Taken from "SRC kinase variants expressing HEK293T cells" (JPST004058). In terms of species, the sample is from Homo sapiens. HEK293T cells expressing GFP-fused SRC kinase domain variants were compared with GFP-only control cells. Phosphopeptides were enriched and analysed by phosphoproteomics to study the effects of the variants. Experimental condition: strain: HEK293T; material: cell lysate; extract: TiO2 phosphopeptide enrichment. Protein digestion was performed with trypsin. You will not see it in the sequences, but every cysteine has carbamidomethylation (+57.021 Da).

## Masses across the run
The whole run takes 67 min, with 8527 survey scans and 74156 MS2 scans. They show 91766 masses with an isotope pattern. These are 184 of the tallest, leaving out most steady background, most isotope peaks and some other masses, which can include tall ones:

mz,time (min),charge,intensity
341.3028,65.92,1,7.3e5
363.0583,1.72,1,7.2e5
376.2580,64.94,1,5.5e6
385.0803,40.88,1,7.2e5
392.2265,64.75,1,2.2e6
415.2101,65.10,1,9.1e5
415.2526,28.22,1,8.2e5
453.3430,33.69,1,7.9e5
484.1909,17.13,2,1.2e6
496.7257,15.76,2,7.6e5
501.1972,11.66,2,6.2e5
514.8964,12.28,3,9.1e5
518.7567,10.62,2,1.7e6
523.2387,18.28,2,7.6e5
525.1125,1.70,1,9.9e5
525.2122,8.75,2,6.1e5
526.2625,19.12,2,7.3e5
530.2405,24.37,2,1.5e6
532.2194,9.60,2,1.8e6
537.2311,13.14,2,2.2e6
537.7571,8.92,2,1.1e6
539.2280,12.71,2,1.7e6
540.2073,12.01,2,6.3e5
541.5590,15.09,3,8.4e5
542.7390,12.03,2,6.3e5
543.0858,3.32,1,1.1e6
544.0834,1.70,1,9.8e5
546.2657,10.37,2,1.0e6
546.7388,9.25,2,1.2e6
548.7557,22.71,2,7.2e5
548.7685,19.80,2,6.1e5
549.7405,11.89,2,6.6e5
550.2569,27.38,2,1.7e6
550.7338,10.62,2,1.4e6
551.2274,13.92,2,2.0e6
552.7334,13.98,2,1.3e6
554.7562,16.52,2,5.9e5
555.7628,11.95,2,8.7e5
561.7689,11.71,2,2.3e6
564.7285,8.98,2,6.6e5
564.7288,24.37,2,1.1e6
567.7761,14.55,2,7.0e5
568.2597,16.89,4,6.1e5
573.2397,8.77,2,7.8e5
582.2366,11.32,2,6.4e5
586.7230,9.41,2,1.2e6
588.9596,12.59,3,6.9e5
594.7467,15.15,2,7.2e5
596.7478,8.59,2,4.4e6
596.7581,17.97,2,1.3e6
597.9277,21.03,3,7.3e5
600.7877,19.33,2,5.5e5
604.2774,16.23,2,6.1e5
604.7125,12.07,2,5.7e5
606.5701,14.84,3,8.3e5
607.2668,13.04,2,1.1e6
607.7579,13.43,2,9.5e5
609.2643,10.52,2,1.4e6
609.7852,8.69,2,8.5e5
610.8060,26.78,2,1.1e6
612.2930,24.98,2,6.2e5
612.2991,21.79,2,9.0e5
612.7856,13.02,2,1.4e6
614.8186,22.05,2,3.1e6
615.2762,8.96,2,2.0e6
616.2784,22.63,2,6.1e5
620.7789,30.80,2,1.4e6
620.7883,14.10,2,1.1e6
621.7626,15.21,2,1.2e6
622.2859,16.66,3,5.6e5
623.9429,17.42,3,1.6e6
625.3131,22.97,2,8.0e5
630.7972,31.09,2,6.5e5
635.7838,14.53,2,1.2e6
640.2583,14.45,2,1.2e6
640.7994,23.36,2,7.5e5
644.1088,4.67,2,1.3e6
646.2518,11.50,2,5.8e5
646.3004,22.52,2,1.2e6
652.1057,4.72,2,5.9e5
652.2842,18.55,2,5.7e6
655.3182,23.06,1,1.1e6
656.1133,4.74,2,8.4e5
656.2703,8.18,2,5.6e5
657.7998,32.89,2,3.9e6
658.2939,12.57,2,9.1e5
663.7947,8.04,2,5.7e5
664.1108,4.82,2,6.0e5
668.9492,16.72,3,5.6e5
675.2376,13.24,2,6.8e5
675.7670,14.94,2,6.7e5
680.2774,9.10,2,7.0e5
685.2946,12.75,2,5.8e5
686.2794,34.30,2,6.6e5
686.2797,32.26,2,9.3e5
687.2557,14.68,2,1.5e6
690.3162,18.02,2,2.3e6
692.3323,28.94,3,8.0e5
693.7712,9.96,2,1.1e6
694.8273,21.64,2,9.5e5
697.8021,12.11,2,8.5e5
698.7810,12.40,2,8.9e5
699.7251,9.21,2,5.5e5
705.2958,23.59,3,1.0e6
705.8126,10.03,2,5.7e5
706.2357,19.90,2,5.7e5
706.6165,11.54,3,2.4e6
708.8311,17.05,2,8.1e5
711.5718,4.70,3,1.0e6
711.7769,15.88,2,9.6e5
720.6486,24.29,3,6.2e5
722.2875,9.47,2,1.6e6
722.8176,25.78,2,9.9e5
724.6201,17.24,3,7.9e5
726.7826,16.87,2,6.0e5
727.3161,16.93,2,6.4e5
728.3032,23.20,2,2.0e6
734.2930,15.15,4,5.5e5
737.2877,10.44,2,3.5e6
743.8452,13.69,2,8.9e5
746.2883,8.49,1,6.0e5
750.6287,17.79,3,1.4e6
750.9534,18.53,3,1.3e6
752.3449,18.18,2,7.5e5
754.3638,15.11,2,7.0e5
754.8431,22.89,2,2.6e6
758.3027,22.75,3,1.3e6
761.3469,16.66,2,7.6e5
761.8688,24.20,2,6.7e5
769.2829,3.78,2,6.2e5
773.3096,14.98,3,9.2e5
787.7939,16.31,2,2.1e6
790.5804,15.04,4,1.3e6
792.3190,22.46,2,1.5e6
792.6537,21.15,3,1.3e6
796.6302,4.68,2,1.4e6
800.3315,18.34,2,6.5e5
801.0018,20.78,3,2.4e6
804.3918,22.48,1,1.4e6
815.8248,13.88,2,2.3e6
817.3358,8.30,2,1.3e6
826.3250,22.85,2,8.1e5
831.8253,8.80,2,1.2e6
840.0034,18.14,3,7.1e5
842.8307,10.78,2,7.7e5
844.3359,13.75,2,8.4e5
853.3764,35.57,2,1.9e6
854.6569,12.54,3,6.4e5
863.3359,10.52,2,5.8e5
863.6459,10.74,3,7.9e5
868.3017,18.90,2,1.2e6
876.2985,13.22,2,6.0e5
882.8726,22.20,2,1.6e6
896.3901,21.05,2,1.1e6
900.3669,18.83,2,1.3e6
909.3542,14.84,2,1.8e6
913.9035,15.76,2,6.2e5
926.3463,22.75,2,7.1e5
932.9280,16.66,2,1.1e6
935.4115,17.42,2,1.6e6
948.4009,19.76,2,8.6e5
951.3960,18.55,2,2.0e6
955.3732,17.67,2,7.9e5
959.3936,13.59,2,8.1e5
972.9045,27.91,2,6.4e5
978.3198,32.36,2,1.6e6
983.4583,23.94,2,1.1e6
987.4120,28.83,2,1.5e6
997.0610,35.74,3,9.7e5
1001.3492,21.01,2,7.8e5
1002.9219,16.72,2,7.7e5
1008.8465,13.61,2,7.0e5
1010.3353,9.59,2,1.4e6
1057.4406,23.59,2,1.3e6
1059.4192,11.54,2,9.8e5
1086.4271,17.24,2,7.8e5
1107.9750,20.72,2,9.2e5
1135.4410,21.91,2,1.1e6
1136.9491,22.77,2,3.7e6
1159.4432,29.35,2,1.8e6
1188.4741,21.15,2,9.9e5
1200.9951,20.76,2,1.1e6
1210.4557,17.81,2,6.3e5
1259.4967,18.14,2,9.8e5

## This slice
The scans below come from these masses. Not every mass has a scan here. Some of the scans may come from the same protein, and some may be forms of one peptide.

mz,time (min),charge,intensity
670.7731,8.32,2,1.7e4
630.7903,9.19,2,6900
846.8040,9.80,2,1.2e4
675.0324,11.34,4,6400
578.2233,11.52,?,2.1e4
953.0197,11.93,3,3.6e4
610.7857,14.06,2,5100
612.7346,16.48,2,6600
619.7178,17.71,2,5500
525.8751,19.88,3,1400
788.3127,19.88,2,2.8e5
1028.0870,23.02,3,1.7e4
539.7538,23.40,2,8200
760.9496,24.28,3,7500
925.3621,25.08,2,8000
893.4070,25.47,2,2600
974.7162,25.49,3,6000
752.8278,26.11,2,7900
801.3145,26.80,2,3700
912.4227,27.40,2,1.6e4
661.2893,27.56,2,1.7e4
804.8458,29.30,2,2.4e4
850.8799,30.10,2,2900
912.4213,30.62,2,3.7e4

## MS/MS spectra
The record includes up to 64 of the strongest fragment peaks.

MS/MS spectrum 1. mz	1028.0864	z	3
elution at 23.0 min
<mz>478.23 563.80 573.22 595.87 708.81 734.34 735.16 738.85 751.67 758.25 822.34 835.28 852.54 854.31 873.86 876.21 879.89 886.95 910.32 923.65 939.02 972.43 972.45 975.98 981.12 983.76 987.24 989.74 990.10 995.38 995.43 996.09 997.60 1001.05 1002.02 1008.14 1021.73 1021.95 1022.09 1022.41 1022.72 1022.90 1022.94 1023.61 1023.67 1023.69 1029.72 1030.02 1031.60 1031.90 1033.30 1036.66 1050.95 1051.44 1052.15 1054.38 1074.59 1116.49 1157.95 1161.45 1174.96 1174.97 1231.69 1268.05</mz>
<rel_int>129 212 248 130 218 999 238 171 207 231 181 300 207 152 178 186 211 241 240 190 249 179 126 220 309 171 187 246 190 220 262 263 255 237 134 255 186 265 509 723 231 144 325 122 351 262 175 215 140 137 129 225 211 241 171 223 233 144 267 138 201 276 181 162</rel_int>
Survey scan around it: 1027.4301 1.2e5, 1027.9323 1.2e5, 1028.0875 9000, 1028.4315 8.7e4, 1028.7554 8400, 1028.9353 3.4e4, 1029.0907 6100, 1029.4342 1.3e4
Proposed peptides:
1. EDKS(ph)PSEESAPTTS(ph)PESVSGSVPSSGSSGR 25%
2. EDKS(ph)PSEES(ph)APTTSPESVSGSVPSSGSSGR 5%
Matched peaks for the leading candidate: 734.34 y8, 738.85 y16++, 822.34 y17++, 835.28 b7-H2O, 995.43 p-H3PO4+++, 1022.41 p-NH3+++, 1050.95 y22++, 1174.96 b22++

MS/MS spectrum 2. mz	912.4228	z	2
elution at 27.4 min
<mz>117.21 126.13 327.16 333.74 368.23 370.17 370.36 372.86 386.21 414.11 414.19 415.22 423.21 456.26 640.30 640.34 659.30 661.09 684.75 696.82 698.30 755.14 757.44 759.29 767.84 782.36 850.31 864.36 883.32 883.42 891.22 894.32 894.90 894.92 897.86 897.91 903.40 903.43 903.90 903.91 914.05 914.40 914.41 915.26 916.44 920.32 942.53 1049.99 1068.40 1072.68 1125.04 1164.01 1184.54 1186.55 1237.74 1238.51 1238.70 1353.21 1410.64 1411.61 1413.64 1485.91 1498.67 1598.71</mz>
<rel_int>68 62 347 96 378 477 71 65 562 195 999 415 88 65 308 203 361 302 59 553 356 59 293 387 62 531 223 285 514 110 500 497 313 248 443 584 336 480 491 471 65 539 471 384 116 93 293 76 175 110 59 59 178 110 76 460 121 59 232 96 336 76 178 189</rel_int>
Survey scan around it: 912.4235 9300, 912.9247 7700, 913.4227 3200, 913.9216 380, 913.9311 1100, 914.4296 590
Proposed peptides:
1. PQTSPEY(ph)GQGINPISR 45%
Matched peaks: 327.16 b3, 414.19 b4, 640.30 b6, 696.82 y12-H2O++, 883.32 b7, 903.40 p-H2O++, 903.90 p-H2O++ M+1, 903.91 p-NH3++, 1068.40 b9, 1184.54 y10, 1238.51 b11, 1410.64 y12, 1598.71 y14

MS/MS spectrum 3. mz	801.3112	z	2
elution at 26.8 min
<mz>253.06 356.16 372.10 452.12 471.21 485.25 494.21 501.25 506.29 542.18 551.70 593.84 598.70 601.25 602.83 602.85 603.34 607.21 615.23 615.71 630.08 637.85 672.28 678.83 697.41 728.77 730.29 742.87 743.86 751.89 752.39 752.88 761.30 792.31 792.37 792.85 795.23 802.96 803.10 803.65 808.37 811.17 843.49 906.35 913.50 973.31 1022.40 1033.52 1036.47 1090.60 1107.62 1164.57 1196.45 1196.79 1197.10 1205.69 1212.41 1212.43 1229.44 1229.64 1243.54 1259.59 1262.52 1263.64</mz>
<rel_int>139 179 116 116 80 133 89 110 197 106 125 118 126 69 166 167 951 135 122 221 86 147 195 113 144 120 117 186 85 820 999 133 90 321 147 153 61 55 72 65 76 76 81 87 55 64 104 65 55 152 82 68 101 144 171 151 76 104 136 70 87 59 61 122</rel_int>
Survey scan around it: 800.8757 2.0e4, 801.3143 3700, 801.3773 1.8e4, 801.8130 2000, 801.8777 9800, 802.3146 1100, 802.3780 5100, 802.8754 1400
Proposed peptides:
1. QMIQQY(ph)EMYCK 90%
Matched peaks: 356.16 b3-NH3, 501.25 b4, 601.25 y4, 615.23 y8++, 728.77 y10-NH3++, 730.29 y5, 792.31 p-H2O++, 973.31 y6, 1212.41 y8-NH3, 1229.44 y8

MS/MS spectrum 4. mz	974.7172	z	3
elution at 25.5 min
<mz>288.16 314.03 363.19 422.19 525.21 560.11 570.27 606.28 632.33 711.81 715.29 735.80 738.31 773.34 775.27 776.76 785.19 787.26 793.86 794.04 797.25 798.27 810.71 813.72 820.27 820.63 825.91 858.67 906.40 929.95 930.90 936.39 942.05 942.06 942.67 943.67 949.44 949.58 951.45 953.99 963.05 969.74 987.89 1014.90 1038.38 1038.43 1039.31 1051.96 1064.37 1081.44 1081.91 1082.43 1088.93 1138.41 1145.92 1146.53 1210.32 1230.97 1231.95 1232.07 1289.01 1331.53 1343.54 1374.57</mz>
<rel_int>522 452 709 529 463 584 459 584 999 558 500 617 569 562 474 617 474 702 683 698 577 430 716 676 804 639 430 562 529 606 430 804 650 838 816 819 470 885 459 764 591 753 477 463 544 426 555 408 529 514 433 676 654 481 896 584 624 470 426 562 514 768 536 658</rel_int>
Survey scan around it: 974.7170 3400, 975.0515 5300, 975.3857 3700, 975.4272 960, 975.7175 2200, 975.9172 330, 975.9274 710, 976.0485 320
Proposed peptides: not identified

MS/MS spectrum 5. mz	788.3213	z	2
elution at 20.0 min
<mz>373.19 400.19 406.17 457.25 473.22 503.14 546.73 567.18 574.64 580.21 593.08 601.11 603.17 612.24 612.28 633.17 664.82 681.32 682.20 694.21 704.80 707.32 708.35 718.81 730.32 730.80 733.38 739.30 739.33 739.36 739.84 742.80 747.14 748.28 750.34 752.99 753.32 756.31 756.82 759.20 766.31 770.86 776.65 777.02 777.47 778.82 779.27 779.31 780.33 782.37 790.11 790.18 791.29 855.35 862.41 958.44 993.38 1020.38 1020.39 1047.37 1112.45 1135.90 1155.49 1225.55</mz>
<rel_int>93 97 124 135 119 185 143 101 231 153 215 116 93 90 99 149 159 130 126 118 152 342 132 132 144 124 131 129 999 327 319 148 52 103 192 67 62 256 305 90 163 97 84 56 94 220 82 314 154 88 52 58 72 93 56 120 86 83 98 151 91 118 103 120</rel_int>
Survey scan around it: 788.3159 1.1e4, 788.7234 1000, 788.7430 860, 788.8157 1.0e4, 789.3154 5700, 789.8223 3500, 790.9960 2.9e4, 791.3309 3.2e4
Proposed peptides:
1. RQDS(ph)M(ox)EALQMDR 85%
2. RQDS(ph)MEALQM(ox)DR 5%
Matched peaks for the leading candidate: 400.19 b3, 567.18 b4, 580.21 y9-NH3++, 733.38 y6, 739.33 p-H3PO4++, 756.31 p-CH4SO++, 756.82 p-CH4SO++ M+1, 779.31 p-H2O++, 862.41 y7

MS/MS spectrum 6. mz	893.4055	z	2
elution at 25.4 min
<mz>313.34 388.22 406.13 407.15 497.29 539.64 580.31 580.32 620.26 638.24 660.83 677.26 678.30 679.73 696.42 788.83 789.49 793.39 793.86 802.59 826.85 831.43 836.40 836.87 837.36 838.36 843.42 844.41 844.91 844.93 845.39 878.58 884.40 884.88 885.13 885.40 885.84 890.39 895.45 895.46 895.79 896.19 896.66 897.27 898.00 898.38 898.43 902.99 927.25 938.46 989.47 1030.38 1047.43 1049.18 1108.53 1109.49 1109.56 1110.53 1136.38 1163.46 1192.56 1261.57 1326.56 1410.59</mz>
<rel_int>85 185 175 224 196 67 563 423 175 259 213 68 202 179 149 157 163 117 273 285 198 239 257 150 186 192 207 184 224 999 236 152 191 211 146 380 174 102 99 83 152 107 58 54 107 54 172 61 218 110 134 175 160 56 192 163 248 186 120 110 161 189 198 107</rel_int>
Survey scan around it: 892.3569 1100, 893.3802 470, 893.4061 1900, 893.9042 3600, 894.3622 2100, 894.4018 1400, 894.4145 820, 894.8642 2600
Proposed peptides:
1. LPSAQT(ph)PNGTDYVASGK 15%
2. KKTQSS(ph)GSGQGSEAPEK 15%
3. KKTQS(ph)SGSGQGSEAPEK 15%
4. KKT(ph)QSSGSGQGSEAPEK 10%
Matched peaks for the leading candidate: 580.31 b6-H3PO4, 836.87 y16++, 837.36 y16++ M+1, 844.41 p-H3PO4++, 844.91 p-H3PO4++ M+1, 884.40 p-H2O++, 884.88 p-NH3++, 1047.43 b10, 1108.53 y11

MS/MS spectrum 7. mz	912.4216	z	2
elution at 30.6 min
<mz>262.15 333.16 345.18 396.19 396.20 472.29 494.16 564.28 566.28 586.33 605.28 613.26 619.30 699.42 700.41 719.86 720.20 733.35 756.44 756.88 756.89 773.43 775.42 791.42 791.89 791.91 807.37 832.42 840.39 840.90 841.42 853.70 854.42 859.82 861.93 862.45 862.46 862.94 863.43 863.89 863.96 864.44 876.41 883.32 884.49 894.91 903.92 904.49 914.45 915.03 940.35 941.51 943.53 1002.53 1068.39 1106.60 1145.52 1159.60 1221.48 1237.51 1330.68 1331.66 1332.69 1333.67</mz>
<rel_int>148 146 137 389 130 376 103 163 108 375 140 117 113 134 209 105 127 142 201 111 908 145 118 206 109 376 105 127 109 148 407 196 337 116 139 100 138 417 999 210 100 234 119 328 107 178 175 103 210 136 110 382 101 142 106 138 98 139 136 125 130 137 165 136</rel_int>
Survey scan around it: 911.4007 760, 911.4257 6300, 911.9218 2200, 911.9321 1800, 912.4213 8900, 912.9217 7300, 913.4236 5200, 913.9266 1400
Proposed peptides:
1. PQTS(ph)PEYGQGINPISR 85%
2. PQT(ph)SPEYGQGINPISR 10%
Matched peaks for the leading candidate: 262.15 y2, 396.19 b4-H3PO4, 472.29 y4, 494.16 b4, 586.33 y5, 699.42 y6, 756.44 y7, 863.43 p-H3PO4++, 863.89 y15++, 883.32 b7, 884.49 y8, 903.92 p-NH3++, 940.35 b8, 941.51 y9, 1068.39 b9, 1221.48 b11-NH3, 1330.68 y12

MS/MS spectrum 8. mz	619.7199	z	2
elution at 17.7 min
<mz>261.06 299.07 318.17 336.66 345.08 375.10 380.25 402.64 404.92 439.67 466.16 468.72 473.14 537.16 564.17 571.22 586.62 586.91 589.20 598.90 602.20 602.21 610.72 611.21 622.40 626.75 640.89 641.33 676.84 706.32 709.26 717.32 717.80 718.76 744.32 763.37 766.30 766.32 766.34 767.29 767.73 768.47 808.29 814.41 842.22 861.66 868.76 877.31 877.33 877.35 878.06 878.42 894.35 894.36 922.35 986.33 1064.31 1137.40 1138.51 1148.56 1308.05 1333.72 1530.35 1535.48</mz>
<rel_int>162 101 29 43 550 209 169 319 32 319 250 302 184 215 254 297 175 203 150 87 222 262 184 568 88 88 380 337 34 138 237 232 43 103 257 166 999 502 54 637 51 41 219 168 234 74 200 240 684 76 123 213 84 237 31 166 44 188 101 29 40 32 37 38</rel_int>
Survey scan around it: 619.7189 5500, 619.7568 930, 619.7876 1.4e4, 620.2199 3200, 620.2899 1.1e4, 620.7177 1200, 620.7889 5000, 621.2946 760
Proposed peptides:
1. TY(ph)QGSY(ph)GFR 95%
Matched peaks: 345.08 b2, 473.14 b3, 610.72 p-H2O++, 709.26 y5, 766.30 y6, 842.22 b6-H2O, 877.33 y7-NH3, 894.35 y7, 1064.31 b8

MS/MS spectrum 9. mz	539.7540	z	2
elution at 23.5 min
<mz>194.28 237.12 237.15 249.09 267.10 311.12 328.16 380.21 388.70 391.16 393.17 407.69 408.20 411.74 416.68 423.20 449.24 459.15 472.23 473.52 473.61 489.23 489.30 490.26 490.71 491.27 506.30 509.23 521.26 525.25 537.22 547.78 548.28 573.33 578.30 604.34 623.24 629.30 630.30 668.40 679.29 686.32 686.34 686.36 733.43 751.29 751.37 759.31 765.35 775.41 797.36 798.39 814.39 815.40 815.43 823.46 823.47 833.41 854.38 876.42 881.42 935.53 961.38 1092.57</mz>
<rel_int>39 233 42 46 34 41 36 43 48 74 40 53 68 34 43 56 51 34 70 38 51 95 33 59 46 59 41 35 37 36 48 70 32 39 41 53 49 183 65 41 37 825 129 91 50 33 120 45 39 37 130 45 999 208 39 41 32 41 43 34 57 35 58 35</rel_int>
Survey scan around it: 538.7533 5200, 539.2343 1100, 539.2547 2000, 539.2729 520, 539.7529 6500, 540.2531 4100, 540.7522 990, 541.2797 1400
Proposed peptides:
1. TYQGSYGFR 99%
Matched peaks: 237.12 a2, 393.17 b3, 407.69 y7++, 489.23 y8++, 525.25 y4-NH3, 537.22 b5, 629.30 y5, 686.32 y6, 797.36 y7-NH3, 814.39 y7

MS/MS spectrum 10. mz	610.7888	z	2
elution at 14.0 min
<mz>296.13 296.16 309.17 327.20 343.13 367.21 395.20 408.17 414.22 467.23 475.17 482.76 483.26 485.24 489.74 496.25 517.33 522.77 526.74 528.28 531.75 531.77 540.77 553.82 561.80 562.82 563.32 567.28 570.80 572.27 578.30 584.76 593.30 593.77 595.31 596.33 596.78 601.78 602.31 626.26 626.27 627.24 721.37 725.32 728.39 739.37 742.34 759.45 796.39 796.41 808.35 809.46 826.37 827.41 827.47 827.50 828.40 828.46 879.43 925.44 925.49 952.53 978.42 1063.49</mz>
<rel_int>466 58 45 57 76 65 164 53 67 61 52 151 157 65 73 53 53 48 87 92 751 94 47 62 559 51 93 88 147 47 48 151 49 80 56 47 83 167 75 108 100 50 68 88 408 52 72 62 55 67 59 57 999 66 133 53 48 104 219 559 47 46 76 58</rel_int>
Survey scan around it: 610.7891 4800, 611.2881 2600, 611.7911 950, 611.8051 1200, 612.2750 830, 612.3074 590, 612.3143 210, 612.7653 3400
Proposed peptides:
1. SAHVTVSGGT(ph)PK 95%
Matched peaks: 296.13 b3, 327.20 y3-H3PO4, 367.21 a4, 395.20 b4, 482.76 y10-H3PO4++, 483.26 y10-H3PO4++ M+1, 496.25 b5, 528.28 y6-H3PO4, 531.75 y10++, 561.80 p-H3PO4++, 567.28 y11++, 595.31 b6, 601.78 p-H2O++, 626.26 y6, 721.37 b8-H2O, 725.32 y7, 728.39 y8-H3PO4, 739.37 b8, 796.39 b9, 808.35 y8-H2O, 826.37 y8, 827.47 y9-H3PO4, 879.43 b10-H3PO4, 925.44 y9

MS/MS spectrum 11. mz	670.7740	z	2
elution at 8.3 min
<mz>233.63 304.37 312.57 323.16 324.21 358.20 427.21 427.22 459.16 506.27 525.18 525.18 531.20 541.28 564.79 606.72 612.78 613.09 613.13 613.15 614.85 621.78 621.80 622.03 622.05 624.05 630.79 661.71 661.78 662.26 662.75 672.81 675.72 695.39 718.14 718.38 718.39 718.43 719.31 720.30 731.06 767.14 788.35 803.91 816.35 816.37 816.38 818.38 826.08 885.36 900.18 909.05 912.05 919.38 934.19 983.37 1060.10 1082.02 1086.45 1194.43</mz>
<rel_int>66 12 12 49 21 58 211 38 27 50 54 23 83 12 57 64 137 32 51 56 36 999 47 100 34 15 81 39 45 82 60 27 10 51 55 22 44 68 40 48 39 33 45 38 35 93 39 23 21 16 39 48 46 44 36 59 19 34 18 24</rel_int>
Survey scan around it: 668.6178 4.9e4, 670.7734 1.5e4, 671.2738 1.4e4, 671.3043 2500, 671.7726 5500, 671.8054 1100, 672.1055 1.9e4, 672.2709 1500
Proposed peptides:
1. RNSS(ph)PPPS(ph)PNK 95%
Matched peaks: 427.21 b4-H3PO4, 459.16 internal S(ph)PPP, 525.18 b4, 621.78 p-H3PO4++, 662.26 p-NH3++, 718.39 y7-H3PO4, 719.31 y6, 816.37 y7, 885.36 b8-H3PO4, 983.37 y8, 1086.45 y10-H3PO4, 1194.43 b10

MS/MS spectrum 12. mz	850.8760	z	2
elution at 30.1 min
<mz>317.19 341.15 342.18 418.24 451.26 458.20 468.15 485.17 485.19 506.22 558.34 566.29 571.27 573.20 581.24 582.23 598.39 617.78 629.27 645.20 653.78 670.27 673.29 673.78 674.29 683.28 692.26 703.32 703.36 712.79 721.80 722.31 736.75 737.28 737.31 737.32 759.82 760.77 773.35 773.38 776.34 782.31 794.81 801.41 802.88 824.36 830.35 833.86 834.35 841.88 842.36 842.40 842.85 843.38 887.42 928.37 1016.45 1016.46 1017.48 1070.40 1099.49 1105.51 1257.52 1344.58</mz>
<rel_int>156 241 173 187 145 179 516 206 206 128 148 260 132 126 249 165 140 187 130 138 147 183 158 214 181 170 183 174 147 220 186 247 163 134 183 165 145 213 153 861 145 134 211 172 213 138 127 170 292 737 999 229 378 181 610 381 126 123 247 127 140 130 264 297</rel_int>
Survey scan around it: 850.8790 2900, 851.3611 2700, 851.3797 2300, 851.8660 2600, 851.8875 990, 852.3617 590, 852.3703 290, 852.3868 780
Proposed peptides:
1. QIY(ph)LSENPEETAAR 85%
Matched peaks: 317.19 y3, 418.24 y4, 468.15 b3-NH3, 485.19 b3, 581.24 b4-NH3, 721.80 y12-NH3++, 773.38 y7, 841.88 p-H2O++, 842.36 p-NH3++, 887.42 y8, 928.37 b7, 1016.46 y9

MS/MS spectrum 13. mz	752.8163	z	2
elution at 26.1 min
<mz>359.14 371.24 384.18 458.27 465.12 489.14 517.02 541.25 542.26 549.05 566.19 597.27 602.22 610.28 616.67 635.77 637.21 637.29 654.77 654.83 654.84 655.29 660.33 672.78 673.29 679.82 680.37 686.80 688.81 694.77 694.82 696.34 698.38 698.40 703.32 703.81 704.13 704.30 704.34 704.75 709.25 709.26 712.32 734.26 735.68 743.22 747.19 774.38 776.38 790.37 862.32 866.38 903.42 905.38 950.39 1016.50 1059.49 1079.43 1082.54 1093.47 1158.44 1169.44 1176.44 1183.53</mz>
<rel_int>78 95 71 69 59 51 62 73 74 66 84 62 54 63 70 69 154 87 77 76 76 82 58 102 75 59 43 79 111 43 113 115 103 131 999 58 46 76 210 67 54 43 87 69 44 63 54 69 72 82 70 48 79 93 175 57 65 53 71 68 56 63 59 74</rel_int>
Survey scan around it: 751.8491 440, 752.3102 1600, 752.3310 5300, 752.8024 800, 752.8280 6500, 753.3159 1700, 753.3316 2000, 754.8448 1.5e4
Proposed peptides:
1. FSSS(ph)IENSDSPVR 45%
2. FSS(ph)SIENSDSPVR 30%
3. FS(ph)SSIENSDSPVR 15%
Matched peaks for the leading candidate: 371.24 y3, 458.27 y4, 489.14 b4, 602.22 b5, 635.77 y11++, 660.33 y6, 774.38 y7, 903.42 y8, 1016.50 y9

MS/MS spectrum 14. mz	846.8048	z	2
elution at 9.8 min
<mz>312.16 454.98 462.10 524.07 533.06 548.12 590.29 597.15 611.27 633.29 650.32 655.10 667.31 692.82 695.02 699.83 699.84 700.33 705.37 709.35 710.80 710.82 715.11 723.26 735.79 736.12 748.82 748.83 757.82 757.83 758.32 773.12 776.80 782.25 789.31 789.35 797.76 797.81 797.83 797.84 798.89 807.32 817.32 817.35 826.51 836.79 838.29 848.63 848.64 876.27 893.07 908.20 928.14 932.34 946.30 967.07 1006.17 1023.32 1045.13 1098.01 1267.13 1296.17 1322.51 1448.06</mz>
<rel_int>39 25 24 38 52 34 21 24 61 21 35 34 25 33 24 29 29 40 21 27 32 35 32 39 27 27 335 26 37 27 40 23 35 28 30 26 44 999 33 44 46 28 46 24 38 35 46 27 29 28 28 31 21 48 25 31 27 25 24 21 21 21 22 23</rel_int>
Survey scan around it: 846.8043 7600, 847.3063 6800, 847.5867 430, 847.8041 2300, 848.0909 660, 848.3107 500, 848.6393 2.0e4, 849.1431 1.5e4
Proposed peptides:
1. Y(ph)EM(ox)LQDNVEGY(ph)R 60%
Matched peaks: 797.81 p-H3PO4++, 817.32 y6, 838.29 p-NH3++, 876.27 b6, 932.34 y7

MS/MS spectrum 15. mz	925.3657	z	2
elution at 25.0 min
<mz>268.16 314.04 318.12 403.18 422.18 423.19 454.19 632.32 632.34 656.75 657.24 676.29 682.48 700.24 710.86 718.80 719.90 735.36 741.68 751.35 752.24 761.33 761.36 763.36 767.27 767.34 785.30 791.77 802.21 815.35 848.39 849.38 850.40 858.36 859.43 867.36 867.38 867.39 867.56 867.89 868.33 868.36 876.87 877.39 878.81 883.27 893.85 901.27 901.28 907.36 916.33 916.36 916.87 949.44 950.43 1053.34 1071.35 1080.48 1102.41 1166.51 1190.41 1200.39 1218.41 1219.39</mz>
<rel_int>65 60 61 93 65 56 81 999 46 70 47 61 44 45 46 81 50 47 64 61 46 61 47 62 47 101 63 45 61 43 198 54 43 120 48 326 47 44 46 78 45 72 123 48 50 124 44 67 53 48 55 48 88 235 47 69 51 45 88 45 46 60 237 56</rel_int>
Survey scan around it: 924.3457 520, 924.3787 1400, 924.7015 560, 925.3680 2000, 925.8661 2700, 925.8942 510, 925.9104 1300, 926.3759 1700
Proposed peptides:
1. DSISS(ph)DSETSEPLSCR 60%
2. DSISSDS(ph)ETSEPLSCR 25%
3. DSIS(ph)SDSETSEPLSCR 5%
Matched peaks for the leading candidate: 318.12 y2-NH3, 403.18 b4, 422.18 y3, 632.32 y5, 718.80 y13-H3PO4++, 761.36 y6, 848.39 y7, 883.27 b8-H2O, 901.28 b8, 916.36 p-H2O++, 949.44 y8, 1071.35 b10-H2O, 1190.41 a11, 1200.39 b11-H2O, 1218.41 b11

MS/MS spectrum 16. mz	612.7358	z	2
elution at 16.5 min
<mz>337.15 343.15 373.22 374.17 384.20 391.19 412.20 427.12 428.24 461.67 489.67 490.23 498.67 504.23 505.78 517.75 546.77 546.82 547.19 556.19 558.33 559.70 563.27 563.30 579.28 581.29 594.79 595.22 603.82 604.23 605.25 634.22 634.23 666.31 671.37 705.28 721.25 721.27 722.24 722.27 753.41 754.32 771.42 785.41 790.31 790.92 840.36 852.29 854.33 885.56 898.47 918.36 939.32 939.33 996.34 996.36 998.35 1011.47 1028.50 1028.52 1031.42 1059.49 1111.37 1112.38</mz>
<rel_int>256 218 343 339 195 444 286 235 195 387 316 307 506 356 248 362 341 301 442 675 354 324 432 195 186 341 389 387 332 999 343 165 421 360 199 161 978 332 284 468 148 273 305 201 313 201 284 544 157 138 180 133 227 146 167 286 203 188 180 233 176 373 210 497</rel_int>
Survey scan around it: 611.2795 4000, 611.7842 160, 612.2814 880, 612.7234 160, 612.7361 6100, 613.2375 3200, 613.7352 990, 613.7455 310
Proposed peptides:
1. LDGSMSY(ph)SER 98%
Matched peaks: 391.19 y3, 489.67 y8-H2O++, 498.67 y8++, 547.19 y9-H2O++, 556.19 y9++, 604.23 p-NH3++, 634.23 y4, 721.25 y5, 852.29 y6, 939.33 y7, 996.36 y8, 1111.37 y9

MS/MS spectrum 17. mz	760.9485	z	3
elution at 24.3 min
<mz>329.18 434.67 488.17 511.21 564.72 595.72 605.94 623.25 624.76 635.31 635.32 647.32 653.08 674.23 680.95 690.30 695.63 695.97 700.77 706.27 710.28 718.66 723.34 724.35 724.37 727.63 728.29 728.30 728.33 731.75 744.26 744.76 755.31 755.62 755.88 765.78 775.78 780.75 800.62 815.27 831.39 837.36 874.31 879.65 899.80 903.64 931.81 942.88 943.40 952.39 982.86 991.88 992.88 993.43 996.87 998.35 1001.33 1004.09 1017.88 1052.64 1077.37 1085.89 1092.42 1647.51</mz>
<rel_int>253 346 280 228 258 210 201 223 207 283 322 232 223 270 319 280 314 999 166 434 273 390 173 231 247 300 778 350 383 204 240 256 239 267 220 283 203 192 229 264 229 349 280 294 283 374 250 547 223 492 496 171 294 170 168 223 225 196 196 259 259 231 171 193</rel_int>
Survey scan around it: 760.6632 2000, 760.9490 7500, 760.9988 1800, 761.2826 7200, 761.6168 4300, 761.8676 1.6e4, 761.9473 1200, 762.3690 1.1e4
Proposed peptides:
1. LSS(ph)SDRYSDAS(ph)DDSFSEPR 30%
2. LSSS(ph)DRYSDAS(ph)DDSFSEPR 25%
3. LSSSDRYS(ph)DAS(ph)DDSFSEPR 15%
4. LS(ph)SSDRYSDAS(ph)DDSFSEPR 10%
Matched peaks for the leading candidate: 511.21 y9-H3PO4++, 595.72 y10++, 635.31 y5, 728.29 p-H3PO4+++, 837.36 y7, 931.81 b16-H2O++, 952.39 y8, 991.88 y17-H3PO4++, 993.43 b9-H3PO4

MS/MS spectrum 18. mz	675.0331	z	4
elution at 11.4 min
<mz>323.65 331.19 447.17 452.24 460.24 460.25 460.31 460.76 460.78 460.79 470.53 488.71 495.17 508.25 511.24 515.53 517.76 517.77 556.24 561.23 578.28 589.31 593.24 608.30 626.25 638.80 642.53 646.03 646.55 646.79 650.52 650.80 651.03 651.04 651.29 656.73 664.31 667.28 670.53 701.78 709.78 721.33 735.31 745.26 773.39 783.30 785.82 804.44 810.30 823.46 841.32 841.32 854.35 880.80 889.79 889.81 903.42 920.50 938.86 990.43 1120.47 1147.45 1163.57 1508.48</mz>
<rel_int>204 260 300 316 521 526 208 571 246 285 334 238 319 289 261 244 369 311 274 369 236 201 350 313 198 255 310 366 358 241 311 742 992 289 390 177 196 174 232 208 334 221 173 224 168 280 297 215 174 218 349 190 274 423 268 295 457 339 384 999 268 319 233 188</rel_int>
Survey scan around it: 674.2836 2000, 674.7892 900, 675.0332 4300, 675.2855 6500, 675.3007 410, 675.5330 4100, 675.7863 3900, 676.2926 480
Proposed peptides:
1. DRPHASGT(ph)DGDESEEDPPEHKPSK 55%
2. DRPHASGTDGDES(ph)EEDPPEHKPSK 20%
3. DRPHAS(ph)GTDGDESEEDPPEHKPSK 10%
Matched peaks for the leading candidate: 323.65 b6-H2O++, 331.19 y3, 460.25 y8++, 460.76 y8++ M+1, 488.71 b10-H3PO4++, 517.76 y9++, 664.31 b6, 670.53 p-H2O++++, 721.33 b7, 783.30 b15-H3PO4++, 804.44 y7-H2O, 880.80 b16-H2O++, 889.81 b16++, 1163.57 y10

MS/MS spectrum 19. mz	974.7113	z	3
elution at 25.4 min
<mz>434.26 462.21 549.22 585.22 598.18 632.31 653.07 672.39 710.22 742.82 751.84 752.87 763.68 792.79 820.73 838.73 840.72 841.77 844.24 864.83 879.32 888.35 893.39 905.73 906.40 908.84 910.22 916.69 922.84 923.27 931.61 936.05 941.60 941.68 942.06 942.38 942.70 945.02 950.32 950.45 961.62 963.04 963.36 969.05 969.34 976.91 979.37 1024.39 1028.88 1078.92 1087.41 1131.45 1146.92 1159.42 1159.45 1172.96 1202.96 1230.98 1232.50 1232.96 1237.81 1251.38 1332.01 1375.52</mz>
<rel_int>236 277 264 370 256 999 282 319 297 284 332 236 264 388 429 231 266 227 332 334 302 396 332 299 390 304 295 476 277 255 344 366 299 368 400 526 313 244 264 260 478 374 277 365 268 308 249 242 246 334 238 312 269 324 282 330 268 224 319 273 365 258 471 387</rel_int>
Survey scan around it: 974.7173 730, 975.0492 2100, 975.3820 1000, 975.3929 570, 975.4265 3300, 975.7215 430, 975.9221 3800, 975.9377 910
Proposed peptides: no confident match

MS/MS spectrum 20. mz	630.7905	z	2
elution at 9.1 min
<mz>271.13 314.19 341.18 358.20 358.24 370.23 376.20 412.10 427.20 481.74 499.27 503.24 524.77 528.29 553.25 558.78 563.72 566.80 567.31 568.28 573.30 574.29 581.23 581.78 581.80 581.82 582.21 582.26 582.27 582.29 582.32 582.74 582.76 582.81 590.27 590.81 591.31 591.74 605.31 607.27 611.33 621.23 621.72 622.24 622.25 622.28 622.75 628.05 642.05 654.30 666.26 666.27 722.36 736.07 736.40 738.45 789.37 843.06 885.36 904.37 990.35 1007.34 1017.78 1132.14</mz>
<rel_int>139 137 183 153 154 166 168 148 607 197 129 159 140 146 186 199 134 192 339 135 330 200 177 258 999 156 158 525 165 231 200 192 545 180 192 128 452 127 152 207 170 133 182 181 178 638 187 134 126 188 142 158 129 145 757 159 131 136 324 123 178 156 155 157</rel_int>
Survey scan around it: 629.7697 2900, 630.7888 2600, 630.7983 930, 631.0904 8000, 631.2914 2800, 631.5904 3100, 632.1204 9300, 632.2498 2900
Proposed peptides:
1. RNSS(ph)PPPSPNK 75%
2. RNS(ph)SPPPSPNK 15%
Matched peaks for the leading candidate: 341.18 y3-NH3, 358.20 y3, 427.20 b4-H3PO4, 581.80 p-H3PO4++, 622.24 b5, 622.28 p-NH3++, 736.40 y7, 885.36 b8-H2O

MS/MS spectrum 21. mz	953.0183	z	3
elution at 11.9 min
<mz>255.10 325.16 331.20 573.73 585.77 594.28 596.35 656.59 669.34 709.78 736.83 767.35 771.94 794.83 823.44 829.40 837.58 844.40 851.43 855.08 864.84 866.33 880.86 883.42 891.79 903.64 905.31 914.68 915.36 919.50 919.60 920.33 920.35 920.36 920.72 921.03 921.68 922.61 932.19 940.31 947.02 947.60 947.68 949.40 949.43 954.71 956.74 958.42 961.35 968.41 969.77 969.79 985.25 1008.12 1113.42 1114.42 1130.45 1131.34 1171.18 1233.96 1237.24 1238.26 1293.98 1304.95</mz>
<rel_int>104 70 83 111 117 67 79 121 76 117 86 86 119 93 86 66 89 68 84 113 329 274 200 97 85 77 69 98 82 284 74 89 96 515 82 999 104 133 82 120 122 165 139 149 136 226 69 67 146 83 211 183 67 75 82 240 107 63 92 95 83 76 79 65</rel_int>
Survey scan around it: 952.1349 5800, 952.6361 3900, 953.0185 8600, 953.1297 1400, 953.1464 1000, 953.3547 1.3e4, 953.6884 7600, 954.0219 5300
Proposed peptides:
1. DRPHAS(ph)GT(ph)DGDES(ph)EEDPPEHKPSK 30%
Matched peaks: 255.10 b2-NH3, 331.20 y3, 596.35 y5, 794.83 y13++, 880.86 y15++, 914.68 y23+++, 919.50 y8, 920.36 p-H3PO4+++, 947.02 p-H2O+++, 969.77 b16++, 1131.34 b19++

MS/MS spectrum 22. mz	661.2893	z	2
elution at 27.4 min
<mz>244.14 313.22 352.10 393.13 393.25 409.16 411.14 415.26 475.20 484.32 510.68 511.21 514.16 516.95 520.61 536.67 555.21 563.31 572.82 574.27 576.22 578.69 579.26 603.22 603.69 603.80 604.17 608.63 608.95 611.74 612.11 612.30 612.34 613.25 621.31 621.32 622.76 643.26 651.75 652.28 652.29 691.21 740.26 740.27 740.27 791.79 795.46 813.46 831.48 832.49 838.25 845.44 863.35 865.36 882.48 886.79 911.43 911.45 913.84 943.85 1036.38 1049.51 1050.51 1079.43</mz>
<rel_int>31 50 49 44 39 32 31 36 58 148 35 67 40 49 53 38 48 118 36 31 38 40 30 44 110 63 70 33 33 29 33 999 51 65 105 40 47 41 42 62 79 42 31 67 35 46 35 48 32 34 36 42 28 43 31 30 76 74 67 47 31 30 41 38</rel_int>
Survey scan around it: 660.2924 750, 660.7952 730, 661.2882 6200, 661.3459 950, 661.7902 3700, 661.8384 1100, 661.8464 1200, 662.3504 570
Proposed peptides:
1. SRS(ph)PYS(ph)PVLR 60%
2. SRS(ph)PY(ph)SPVLR 15%
3. S(ph)RSPYS(ph)PVLR 10%
Matched peaks for the leading candidate: 244.14 b2, 393.13 b3-H2O, 411.14 b3, 484.32 y4, 612.30 p-H3PO4++, 652.29 p-H2O++, 740.27 b6-H3PO4, 813.46 y7-H3PO4, 838.25 b6, 911.45 y7

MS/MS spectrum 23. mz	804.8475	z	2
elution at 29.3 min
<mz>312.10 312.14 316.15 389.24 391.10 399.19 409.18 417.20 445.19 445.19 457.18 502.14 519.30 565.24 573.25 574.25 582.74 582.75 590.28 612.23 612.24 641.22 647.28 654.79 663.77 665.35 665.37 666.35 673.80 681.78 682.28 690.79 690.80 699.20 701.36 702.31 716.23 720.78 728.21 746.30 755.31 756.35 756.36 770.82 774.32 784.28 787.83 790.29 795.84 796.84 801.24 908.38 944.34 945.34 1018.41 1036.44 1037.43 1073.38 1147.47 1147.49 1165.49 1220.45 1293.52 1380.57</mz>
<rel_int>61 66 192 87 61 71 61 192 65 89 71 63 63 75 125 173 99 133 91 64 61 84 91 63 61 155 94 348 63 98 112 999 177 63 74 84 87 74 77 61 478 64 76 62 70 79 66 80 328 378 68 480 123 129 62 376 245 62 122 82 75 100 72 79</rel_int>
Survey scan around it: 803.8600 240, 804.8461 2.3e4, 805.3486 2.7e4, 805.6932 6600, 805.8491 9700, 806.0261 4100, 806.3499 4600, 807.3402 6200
Proposed peptides:
1. VESEQQY(ph)FEIEK 99%
Matched peaks: 316.15 b3, 389.24 y3, 417.20 a4, 445.19 b4, 573.25 b5, 574.25 y8-NH3++, 582.75 y8++, 647.28 y9++, 665.35 y5, 681.78 y10-H2O++, 682.28 y10-NH3++, 690.79 y10++, 746.30 y11-H2O++, 755.31 y11++, 795.84 p-H2O++, 908.38 y6, 944.34 b7, 945.34 b7 M+1, 1018.41 y7-H2O, 1036.44 y7, 1073.38 b8-H2O, 1147.47 y8-NH3, 1220.45 b9, 1293.52 y9, 1380.57 y10

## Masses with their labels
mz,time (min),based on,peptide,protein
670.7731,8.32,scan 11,RNSS(ph)PPPS(ph)PNK,ATP2B1
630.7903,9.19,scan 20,RNSS(ph)PPPSPNK (site uncertain),ATP2B1
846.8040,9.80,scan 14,Y(ph)EM(ox)LQDNVEGY(ph)R (uncertain),"TPR, if the peptide is right"
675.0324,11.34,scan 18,DRPHASGT(ph)DGDESEEDPPEHKPSK (site uncertain),TGS1
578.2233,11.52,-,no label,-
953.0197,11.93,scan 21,DRPHAS(ph)GT(ph)DGDES(ph)EEDPPEHKPSK (only a guess),"TGS1, if the peptide is right"
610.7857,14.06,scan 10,SAHVTVSGGT(ph)PK,NUSAP1
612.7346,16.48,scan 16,LDGSMSY(ph)SER,HELLS
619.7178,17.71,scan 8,TY(ph)QGSY(ph)GFR,TP53
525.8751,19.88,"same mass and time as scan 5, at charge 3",RQDS(ph)M(ox)EALQMDR (site uncertain),TRAF3IP1 (or a close relative)
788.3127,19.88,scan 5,RQDS(ph)M(ox)EALQMDR (site uncertain),TRAF3IP1 (or a close relative)
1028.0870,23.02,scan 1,EDKS(ph)PSEESAPTTS(ph)PESVSGSVPSSGSSGR (only a guess),"RAD23A, if the peptide is right"
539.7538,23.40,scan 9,TYQGSYGFR,TP53
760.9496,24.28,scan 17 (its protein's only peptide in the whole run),LSS(ph)SDRYSDAS(ph)DDSFSEPR (site uncertain),CTPS2 (rests on one peptide)
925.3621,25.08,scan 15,DSISS(ph)DSETSEPLSCR (site uncertain),KDM4A
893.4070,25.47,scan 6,LPSAQT(ph)PNGTDYVASGK (only a guess),"PRRC2C, if the peptide is right"
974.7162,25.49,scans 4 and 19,no label,-
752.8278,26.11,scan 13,FSSS(ph)IENSDSPVR (site uncertain),SVIL
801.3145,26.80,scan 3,QMIQQY(ph)EMYCK,CHD8
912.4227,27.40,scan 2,PQTSPEY(ph)GQGINPISR (only a guess),"STAU1, if the peptide is right"
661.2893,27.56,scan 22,SRS(ph)PYS(ph)PVLR (site uncertain),CDK13
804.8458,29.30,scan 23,VESEQQY(ph)FEIEK,TPR
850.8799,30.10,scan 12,QIY(ph)LSENPEETAAR,APPL1
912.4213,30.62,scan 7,PQTS(ph)PEYGQGINPISR (site uncertain),STAU1